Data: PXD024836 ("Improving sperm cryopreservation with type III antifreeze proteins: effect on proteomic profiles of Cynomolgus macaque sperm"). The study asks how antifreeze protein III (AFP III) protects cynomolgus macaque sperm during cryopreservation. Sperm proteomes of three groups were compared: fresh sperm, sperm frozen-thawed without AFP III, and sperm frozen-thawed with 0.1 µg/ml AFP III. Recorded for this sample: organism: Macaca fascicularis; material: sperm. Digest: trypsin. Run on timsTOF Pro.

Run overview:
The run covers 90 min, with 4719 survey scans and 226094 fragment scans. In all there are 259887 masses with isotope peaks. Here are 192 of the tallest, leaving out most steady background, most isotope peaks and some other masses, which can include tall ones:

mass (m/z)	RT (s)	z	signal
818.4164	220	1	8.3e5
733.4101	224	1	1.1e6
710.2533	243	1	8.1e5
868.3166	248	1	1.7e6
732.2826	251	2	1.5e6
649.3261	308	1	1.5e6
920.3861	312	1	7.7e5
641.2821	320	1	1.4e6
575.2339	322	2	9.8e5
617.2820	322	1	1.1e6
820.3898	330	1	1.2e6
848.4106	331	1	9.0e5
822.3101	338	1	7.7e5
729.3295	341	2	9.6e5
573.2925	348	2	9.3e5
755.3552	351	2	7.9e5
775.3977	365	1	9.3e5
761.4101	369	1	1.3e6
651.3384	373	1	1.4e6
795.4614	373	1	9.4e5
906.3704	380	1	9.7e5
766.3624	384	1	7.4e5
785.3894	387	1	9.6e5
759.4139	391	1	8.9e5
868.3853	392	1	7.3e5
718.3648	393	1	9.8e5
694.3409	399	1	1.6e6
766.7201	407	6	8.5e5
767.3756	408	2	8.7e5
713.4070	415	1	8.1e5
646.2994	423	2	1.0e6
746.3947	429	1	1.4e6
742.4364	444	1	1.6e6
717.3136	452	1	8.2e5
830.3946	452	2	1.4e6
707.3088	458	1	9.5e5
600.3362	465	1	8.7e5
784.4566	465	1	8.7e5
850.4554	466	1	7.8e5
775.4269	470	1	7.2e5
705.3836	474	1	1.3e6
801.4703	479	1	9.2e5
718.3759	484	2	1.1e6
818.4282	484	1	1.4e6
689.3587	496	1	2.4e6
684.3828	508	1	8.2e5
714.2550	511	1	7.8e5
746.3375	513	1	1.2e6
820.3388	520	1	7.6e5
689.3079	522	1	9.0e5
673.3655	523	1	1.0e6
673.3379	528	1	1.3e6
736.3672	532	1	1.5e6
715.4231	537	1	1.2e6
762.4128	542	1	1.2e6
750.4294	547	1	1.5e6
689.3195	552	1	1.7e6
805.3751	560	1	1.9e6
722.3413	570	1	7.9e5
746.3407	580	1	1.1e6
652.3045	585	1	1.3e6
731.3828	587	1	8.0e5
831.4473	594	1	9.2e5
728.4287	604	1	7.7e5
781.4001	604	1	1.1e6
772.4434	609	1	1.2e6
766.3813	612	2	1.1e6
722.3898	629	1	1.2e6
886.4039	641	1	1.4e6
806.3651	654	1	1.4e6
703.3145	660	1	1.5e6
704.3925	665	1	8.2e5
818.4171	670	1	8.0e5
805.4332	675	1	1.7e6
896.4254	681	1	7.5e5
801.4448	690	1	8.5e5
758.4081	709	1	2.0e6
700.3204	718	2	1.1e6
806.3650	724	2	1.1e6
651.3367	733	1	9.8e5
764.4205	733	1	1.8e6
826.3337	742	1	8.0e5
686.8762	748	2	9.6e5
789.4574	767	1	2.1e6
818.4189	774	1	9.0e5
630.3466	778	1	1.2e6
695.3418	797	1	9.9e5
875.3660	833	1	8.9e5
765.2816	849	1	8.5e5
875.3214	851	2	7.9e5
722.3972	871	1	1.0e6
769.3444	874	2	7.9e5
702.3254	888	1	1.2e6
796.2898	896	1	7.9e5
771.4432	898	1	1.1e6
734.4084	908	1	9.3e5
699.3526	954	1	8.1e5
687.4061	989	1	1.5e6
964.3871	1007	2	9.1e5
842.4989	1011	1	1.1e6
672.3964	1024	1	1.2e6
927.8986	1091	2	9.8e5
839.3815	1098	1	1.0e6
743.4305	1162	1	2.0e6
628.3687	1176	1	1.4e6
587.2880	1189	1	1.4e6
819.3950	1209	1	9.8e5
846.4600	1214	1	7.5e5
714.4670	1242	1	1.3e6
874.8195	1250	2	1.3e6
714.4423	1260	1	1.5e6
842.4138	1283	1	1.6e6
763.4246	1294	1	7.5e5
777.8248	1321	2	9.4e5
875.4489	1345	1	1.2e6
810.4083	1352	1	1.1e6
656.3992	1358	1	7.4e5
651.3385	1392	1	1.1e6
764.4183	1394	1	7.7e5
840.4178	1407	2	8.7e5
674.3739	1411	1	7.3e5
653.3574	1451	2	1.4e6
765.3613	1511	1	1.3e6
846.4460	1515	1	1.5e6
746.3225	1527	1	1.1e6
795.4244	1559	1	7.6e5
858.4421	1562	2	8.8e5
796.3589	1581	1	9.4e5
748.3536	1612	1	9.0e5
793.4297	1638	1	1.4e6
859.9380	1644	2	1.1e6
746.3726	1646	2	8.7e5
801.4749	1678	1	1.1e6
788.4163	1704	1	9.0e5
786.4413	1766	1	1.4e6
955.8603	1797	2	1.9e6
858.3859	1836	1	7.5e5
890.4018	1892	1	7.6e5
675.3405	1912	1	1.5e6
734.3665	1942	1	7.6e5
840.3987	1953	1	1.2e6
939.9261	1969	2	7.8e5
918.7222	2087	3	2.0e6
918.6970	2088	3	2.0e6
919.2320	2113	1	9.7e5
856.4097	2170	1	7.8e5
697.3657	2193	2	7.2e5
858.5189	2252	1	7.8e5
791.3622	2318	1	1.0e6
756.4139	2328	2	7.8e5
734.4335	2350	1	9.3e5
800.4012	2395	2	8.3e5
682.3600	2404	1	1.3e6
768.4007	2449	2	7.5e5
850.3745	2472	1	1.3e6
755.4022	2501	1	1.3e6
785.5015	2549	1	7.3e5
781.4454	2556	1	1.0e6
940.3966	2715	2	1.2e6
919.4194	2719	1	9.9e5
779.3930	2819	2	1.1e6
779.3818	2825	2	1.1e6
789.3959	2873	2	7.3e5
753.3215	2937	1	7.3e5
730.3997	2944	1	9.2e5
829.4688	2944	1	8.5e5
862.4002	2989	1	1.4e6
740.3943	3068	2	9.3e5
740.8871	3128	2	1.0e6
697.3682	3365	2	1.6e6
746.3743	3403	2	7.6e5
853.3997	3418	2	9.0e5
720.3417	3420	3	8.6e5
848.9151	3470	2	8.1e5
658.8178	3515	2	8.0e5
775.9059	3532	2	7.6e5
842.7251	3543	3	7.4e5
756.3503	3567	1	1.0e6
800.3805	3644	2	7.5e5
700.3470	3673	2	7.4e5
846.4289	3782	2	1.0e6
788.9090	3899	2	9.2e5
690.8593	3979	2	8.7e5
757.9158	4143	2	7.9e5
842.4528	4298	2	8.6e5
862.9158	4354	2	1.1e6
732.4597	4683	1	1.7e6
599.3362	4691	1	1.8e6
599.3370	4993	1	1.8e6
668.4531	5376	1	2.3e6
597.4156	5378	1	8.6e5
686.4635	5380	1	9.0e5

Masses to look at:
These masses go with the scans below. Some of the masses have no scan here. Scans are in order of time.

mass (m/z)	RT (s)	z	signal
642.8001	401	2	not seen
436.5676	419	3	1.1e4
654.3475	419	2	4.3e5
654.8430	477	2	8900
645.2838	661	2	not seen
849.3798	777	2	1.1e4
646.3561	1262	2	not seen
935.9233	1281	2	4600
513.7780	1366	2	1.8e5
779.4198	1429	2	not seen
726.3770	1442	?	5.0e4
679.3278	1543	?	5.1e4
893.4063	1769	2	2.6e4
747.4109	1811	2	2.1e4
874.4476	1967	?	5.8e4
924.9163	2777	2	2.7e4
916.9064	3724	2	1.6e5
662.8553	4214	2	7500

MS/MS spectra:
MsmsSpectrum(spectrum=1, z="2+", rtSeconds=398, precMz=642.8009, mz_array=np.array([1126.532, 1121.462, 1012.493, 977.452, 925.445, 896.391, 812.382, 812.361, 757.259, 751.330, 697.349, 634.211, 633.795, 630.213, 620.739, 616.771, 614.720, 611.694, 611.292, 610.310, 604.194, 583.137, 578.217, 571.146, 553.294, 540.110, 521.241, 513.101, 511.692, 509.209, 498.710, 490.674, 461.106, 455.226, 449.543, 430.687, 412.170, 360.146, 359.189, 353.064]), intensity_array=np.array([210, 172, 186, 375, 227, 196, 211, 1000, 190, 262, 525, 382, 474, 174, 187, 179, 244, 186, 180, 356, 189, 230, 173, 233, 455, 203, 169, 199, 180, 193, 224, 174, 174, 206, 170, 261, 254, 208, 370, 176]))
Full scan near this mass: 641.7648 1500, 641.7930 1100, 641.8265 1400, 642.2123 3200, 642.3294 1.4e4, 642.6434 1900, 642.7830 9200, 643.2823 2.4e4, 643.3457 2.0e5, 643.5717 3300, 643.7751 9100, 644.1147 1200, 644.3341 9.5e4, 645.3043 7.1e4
Fragment ions:
359.189: y3
553.294: y5
610.310: y6
697.349: y7
812.382: y8
925.445: y9
1012.493: y10
1126.532: y12
360.146: b5
455.226: b6-H2O
633.795: precursor-H2O++
ID: GTGGSIDSGPPPDK (confidence 0.99)

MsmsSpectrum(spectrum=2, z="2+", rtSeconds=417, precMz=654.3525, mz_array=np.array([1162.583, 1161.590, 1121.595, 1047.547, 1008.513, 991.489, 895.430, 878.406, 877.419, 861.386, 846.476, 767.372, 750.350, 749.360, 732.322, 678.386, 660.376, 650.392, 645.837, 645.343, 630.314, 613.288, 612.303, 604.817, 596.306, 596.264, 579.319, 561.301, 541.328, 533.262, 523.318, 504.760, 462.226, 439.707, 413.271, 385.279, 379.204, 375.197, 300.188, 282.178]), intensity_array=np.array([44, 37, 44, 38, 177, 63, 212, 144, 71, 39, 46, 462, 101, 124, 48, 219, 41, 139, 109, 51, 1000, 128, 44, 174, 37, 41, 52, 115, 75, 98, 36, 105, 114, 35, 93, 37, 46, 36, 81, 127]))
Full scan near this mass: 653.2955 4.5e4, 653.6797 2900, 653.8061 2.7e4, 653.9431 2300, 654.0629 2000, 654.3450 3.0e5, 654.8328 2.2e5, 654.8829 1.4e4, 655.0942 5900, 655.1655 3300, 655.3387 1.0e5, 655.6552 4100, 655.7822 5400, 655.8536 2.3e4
Fragment ions:
375.197: y3
462.226: y4
533.262: y5
630.314: y6
767.372: y7
895.430: y8
1008.513: y9
504.760: y9++
1121.595: y10
561.301: y10++
604.817: y11++
300.188: b3
413.271: b4
541.328: b5
678.386: b6
846.476: b8
1047.547: b10
1161.590: b11
612.303: y6-H2O
613.288: y6-NH3
749.360: y7-H2O
750.350: y7-NH3
877.419: y8-H2O
878.406: y8-NH3
439.707: y8-NH3++
991.489: y9-NH3
596.306: y11-NH3++
282.178: b3-H2O
523.318: b5-H2O
660.376: b6-H2O
385.279: a4
650.392: a6
645.343: precursor-H2O++
645.837: precursor-NH3++
379.204: internal LQH
1162.583: b11 isotope
ID: VSILQHPASNNK (confidence 0.99)

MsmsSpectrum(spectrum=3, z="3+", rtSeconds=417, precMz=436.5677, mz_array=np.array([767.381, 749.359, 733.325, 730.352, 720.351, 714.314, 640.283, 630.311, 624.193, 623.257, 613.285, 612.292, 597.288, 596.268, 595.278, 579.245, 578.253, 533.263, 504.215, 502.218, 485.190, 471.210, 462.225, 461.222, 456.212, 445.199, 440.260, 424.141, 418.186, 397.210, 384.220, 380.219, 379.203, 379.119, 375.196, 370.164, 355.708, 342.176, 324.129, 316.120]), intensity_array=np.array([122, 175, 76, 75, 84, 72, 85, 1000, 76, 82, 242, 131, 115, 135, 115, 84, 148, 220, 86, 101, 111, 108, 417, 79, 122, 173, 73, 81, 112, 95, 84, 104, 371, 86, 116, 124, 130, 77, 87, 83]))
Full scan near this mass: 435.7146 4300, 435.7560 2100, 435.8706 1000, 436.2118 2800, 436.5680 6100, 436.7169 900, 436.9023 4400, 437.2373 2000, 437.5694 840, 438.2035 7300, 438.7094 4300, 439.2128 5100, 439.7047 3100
The same neutral mass as scan 2, at another charge and at about the same time. The peaks in common include scan 2's y3, y4, y5, y6 and y7.
Fragment ions:
375.196: y3
462.225: y4
533.263: y5
630.311: y6
767.381: y7
445.199: y4-NH3
612.292: y6-H2O
613.285: y6-NH3
749.359: y7-H2O
316.120: internal SNN
379.203: internal LQH
ID: VSILQHPASNNK (confidence 0.90)

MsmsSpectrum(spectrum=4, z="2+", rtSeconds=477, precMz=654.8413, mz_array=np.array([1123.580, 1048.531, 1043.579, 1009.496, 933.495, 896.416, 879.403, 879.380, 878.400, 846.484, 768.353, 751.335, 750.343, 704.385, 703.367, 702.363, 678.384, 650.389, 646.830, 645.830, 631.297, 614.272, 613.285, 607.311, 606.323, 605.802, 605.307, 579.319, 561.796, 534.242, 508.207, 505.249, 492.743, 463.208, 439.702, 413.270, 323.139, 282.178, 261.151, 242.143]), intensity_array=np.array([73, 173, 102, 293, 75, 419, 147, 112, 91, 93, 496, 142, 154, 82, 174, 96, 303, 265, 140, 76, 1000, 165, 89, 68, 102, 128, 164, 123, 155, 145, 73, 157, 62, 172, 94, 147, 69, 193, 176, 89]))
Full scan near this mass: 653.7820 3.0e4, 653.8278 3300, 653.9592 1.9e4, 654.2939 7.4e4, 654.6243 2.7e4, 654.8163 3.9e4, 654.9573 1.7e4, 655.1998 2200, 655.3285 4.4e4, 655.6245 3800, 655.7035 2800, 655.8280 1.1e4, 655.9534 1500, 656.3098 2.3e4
Against scan 2, this peptide measures about 0.98 Da heavier. Shared peaks include scan 2's b4, b6 and b8. Moved by the same mass: that scan's b10 to 1048.531, y4 to 463.208, y5 to 534.242, y6 to 631.297, y7 to 768.353.
Fragment ions:
261.151: y2
463.208: y4
534.242: y5
631.297: y6
768.353: y7
896.416: y8
1009.496: y9
505.249: y9++
561.796: y10++
605.307: y11++
413.270: b4
678.384: b6
846.484: b8
933.495: b9
1048.531: b10
613.285: y6-H2O
614.272: y6-NH3
750.343: y7-H2O
751.335: y7-NH3
878.400: y8-H2O
879.380: y8-NH3
439.702: y8-H2O++
282.178: b3-H2O
650.389: a6
645.830: precursor-H2O++
ID: VSILQHPASN[Deamidated]NK (confidence 0.98)

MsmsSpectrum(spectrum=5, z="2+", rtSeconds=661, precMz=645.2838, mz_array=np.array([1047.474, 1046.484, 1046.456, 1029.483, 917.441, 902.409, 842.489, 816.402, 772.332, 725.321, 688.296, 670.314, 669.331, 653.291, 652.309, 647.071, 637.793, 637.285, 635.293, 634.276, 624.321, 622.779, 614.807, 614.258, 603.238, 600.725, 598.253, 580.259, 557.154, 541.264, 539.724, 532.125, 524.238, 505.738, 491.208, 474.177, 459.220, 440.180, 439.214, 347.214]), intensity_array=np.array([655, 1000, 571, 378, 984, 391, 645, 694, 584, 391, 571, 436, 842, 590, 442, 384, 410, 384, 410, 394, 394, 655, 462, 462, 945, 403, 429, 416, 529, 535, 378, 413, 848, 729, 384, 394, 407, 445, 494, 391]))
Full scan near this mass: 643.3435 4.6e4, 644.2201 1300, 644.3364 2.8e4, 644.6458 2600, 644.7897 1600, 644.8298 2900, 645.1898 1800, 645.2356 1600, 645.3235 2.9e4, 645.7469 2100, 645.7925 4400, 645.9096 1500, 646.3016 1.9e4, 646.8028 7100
Fragment ions:
541.264: y4
669.331: y5
816.402: y6
917.441: y7
459.220: y7++
1046.484: y8
474.177: b4
524.238: y4-NH3
652.309: y5-NH3
1029.483: y8-NH3
603.238: b5-H2O
ID: NEETFQQEHK (confidence 0.99)

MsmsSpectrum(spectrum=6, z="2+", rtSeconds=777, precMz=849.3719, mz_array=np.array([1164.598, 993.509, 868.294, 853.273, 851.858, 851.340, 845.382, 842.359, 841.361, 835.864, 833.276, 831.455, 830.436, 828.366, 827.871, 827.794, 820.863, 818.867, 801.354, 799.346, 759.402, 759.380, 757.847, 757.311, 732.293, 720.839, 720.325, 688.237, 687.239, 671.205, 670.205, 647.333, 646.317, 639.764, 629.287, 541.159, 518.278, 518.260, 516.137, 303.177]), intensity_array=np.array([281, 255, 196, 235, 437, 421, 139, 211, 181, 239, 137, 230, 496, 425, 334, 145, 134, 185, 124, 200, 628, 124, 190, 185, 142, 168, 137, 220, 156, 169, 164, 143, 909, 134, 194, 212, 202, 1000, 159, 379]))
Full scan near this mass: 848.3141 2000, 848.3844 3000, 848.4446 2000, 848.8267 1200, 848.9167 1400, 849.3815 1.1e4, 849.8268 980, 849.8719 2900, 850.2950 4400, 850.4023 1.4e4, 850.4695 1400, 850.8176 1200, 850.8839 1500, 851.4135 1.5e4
Fragment ions:
303.177: y2
518.260: y4
646.317: y5
759.402: y6
830.436: y7
993.509: y8
1164.598: y9
720.325: y11++
868.294: b6
629.287: y5-NH3
516.137: b4-H2O
687.239: b5-H2O
ID: EEC[Carbamidomethyl]DK[Carbamyl]YALQSQQR (confidence 0.90)

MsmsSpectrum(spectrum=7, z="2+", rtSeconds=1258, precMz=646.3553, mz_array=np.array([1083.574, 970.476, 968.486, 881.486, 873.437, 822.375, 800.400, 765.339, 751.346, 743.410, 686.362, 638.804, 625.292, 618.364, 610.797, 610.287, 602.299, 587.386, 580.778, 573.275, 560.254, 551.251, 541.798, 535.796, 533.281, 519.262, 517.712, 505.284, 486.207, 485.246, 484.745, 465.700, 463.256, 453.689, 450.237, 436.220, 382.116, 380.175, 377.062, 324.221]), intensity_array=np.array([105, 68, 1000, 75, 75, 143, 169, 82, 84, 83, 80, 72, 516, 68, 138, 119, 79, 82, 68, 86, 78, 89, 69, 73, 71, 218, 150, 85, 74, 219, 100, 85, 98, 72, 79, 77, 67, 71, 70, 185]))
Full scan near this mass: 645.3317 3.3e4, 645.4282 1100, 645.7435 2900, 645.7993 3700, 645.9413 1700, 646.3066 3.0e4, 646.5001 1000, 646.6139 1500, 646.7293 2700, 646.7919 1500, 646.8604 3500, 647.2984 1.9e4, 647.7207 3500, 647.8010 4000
Fragment ions:
450.237: y4
686.362: y6
800.400: y7
436.220: y8++
968.486: y9
484.745: y9++
324.221: b3
743.410: b7
463.256: b9-H2O++
519.262: internal PANHV
ID: PLLPANHVTMAK (confidence 0.99)

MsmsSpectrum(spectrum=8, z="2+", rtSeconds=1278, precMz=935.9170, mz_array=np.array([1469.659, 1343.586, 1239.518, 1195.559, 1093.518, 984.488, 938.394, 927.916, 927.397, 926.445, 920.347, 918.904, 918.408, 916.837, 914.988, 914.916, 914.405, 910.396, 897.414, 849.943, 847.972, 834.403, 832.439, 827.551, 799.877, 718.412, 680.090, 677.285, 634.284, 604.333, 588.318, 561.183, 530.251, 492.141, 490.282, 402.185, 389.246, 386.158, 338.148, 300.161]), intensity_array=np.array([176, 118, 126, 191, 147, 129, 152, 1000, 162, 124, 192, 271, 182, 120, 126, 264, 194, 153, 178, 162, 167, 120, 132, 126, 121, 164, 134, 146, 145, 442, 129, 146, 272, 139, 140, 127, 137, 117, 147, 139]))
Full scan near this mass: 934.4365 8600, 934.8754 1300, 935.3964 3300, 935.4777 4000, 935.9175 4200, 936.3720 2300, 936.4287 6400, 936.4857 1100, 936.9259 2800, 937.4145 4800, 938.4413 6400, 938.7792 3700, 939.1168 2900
Fragment ions:
389.246: y3
604.333: y5
832.439: y7
1093.518: y9
1469.659: y12
530.251: b4
677.285: b5
920.347: b7-H2O
ID: TEK[Carbamyl]QM[Oxidation]TC[Carbamidomethyl]TDINTLTR (confidence 0.75) / [Carbamyl]-TEKQM[Oxidation]TC[Carbamidomethyl]TDINTLTR (confidence 0.10)
The doubt is over which residue is modified.

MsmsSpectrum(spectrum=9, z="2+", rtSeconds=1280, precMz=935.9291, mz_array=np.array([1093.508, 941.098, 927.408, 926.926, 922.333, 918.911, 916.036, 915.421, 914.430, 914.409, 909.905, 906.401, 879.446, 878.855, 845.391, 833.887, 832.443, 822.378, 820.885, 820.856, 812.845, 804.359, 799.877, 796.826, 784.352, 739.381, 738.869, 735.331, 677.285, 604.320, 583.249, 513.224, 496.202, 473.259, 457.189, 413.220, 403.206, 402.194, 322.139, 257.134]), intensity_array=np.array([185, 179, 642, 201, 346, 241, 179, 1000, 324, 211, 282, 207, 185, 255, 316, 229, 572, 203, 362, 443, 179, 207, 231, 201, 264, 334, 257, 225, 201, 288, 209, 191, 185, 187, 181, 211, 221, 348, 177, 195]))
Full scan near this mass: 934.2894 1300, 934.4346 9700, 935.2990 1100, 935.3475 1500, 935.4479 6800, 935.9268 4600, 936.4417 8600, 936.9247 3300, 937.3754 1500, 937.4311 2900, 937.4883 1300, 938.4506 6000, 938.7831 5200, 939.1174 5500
Fragment ions:
832.443: y7
735.331: y12++
820.885: y13++
402.194: b3
677.285: b5
513.224: b4-NH3
926.926: precursor-H2O++
927.408: precursor-NH3++
ID: TEK[Carbamyl]QM[Oxidation]TC[Carbamidomethyl]TDINTLTR (confidence 0.40)

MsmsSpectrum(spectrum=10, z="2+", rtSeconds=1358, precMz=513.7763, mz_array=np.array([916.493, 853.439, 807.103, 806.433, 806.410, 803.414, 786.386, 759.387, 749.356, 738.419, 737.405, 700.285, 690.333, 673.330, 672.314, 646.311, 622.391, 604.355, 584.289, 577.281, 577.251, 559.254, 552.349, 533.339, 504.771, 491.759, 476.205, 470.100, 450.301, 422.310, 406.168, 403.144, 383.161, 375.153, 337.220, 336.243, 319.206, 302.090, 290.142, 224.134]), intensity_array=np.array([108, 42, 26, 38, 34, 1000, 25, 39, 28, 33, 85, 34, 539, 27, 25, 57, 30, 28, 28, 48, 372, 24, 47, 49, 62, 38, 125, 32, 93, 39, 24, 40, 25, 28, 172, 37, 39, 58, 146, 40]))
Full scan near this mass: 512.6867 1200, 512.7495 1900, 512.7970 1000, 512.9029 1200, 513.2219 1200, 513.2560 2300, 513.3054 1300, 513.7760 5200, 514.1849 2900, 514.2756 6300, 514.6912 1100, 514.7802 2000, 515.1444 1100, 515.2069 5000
Fragment ions: none made
ID: unidentified

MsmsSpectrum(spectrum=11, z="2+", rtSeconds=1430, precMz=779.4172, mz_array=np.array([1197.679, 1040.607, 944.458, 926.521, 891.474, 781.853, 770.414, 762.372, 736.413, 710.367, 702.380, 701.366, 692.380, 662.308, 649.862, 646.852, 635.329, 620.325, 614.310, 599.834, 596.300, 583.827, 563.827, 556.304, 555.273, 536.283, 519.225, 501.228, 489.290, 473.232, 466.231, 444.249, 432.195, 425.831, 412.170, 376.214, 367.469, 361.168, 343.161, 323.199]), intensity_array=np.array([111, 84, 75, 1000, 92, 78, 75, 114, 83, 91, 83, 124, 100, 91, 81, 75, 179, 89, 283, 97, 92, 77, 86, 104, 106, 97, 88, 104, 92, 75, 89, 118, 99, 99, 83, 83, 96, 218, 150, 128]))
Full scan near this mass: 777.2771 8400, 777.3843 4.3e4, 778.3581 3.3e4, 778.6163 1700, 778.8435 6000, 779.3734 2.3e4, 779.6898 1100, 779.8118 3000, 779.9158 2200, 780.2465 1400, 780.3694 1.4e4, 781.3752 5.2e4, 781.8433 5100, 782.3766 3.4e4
Fragment ions:
376.214: y4
489.290: y5
701.366: y7
926.521: y9
563.827: y11++
1197.679: y12
692.380: y14++
361.168: b4
519.225: b6
635.329: b13++
343.161: b4-H2O
501.228: b6-H2O
614.310: b7-H2O
770.414: precursor-H2O++
555.273: internal PDISAA
ID: SSSVASLPKPDISAAK (confidence 0.90)

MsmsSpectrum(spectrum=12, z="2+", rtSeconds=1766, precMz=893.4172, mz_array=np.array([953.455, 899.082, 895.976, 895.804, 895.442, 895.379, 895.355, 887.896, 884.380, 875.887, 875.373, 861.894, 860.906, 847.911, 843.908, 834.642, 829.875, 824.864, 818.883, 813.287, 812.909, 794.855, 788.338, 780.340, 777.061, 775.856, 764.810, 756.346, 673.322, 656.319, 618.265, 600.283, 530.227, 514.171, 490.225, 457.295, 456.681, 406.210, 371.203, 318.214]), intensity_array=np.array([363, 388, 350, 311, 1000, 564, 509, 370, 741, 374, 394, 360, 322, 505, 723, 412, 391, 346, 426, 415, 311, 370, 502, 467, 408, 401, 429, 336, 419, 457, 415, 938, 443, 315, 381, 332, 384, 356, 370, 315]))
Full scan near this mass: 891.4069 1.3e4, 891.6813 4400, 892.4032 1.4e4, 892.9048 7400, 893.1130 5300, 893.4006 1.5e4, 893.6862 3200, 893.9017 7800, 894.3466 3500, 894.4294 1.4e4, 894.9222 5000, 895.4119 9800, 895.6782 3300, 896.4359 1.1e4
Fragment ions: none made
ID: not identified

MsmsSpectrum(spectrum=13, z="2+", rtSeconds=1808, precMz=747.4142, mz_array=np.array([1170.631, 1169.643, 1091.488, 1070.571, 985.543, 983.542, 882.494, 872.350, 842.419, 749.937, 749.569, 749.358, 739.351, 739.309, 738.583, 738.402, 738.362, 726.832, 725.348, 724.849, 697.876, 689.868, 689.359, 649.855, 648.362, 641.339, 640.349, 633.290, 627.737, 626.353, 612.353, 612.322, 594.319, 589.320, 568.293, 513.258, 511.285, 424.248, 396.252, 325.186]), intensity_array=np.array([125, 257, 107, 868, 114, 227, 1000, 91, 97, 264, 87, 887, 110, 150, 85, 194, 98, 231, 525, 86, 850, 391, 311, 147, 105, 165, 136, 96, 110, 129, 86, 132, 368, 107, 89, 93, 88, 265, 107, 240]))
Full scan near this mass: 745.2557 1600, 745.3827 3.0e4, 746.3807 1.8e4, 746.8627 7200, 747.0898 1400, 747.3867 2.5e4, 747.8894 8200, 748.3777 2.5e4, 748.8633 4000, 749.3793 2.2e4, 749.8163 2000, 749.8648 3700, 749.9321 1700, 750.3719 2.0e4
Fragment ions:
589.320: y5
882.494: y8
983.542: y9
1070.571: y10
1169.643: y11
697.876: y13++
325.186: b3
424.248: b4
511.285: b5
612.322: b6
640.349: y12-H2O++
689.359: y13-NH3++
594.319: b6-H2O
738.402: precursor-H2O++
513.258: internal PQVST
ID: VPQVSTPT[Dehydrated]LVEVSR (confidence 0.35)

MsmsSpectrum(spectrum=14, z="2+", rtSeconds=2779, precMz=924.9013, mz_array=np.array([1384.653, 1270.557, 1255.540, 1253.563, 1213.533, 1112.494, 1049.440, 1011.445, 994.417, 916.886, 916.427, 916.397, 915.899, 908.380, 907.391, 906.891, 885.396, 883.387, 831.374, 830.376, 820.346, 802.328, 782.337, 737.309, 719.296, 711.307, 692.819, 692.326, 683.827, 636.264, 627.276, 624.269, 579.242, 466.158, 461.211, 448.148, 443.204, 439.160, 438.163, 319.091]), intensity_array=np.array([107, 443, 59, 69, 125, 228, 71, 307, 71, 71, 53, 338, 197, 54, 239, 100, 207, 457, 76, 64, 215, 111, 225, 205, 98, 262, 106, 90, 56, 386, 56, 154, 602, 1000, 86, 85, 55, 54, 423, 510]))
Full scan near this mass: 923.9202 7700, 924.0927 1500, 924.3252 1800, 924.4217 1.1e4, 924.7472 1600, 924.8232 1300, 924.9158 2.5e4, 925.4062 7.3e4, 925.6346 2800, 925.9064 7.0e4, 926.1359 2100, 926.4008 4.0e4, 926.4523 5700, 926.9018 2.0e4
Fragment ions:
461.211: y4
624.269: y5
711.307: y6
782.337: y7
883.387: y8
1011.445: y9
1112.494: y10
1213.533: y11
1270.557: y12
692.326: y13++
830.376: y15++
319.091: b2
466.158: b3
579.242: b4
636.264: b5
737.309: b6
443.204: y4-H2O
994.417: y9-NH3
627.276: y12-NH3++
448.148: b3-H2O
719.296: b6-H2O
820.346: b7-H2O
1049.440: b9-H2O
438.163: a3
915.899: precursor-H2O++
916.397: precursor-NH3++
ID: [Acetyl]-M[Oxidation]EFLGTTQTASYC[Carbamidomethyl]GPK (confidence 0.99)

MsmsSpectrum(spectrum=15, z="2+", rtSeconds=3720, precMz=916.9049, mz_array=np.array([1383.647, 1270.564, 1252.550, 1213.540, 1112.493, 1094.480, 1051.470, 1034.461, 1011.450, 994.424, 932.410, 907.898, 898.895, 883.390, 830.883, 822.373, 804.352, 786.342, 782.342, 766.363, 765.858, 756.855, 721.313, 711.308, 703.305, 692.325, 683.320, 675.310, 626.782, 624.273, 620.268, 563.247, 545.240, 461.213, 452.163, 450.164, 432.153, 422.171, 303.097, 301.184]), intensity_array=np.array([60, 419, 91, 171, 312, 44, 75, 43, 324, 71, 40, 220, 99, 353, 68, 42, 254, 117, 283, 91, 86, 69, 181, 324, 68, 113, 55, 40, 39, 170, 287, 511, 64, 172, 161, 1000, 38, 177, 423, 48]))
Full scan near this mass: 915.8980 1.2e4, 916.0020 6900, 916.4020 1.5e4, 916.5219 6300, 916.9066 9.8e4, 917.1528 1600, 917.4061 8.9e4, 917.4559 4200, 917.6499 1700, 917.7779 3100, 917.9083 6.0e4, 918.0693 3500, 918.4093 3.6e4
Compared with scan 14, this peptide measures about 15.99 Da lighter. Shared peaks include scan 14's y6, y7, y8, y9, y10, y11, y12 and y13++. Shifted by that mass: that scan's b2 to 303.097, b3 to 450.164, b4 to 563.247, b5 to 620.268, b6 to 721.313.
Fragment ions:
301.184: y3
461.213: y4
624.273: y5
711.308: y6
782.342: y7
883.390: y8
1011.450: y9
1112.493: y10
1213.540: y11
1270.564: y12
1383.647: y13
692.325: y13++
765.858: y14++
303.097: b2
450.164: b3
563.247: b4
620.268: b5
721.313: b6
1051.470: b9
994.424: y9-NH3
1094.480: y10-H2O
1252.550: y12-H2O
626.782: y12-H2O++
683.320: y13-H2O++
756.855: y14-H2O++
432.153: b3-H2O
545.240: b4-H2O
703.305: b6-H2O
804.352: b7-H2O
932.410: b8-H2O
422.171: a3
907.898: precursor-H2O++
766.363: y14++ isotope
ID: [Acetyl]-MEFLGTTQTASYC[Carbamidomethyl]GPK (confidence 0.99)

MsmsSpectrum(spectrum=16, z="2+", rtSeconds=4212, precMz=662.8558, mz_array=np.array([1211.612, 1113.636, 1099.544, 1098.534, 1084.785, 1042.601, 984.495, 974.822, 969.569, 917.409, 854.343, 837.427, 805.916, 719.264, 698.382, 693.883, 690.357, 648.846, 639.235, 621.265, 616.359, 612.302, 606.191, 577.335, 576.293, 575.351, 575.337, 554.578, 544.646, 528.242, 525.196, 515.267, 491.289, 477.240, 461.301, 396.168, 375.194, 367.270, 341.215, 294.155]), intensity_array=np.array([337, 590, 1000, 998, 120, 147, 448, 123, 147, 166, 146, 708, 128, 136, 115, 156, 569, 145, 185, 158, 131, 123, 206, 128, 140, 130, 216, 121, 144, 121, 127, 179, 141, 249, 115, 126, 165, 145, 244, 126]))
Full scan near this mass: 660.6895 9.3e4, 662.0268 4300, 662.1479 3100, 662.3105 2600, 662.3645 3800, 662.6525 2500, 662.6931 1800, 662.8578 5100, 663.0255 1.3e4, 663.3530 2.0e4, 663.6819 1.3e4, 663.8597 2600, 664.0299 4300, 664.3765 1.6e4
Fragment ions:
575.337: y5
690.357: y6
837.427: y7
984.495: y8
1098.534: y9
1211.612: y10
341.215: b3
525.196: internal FFDD
1099.544: y9 isotope
ID: ILNFFDDVLTK (confidence 0.99)

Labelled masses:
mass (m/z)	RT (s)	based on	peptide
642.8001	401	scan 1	GTGGSIDSGPPPDK
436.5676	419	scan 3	VSILQHPASNNK
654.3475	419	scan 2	VSILQHPASNNK
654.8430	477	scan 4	VSILQHPASN[Deamidated]NK
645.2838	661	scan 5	NEETFQQEHK
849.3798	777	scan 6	EEC[Carbamidomethyl]DK[Carbamyl]YALQSQQR
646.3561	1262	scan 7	PLLPANHVTMAK
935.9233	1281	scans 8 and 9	TEK[Carbamyl]QM[Oxidation]TC[Carbamidomethyl]TDINTLTR (site uncertain)
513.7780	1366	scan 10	no label
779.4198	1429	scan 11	SSSVASLPKPDISAAK
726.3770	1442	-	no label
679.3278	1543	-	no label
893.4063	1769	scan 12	no label
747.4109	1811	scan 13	VPQVSTPT[Dehydrated]LVEVSR (only a guess)
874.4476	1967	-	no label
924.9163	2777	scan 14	[Acetyl]-M[Oxidation]EFLGTTQTASYC[Carbamidomethyl]GPK
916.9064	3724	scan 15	[Acetyl]-MEFLGTTQTASYC[Carbamidomethyl]GPK
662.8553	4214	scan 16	ILNFFDDVLTK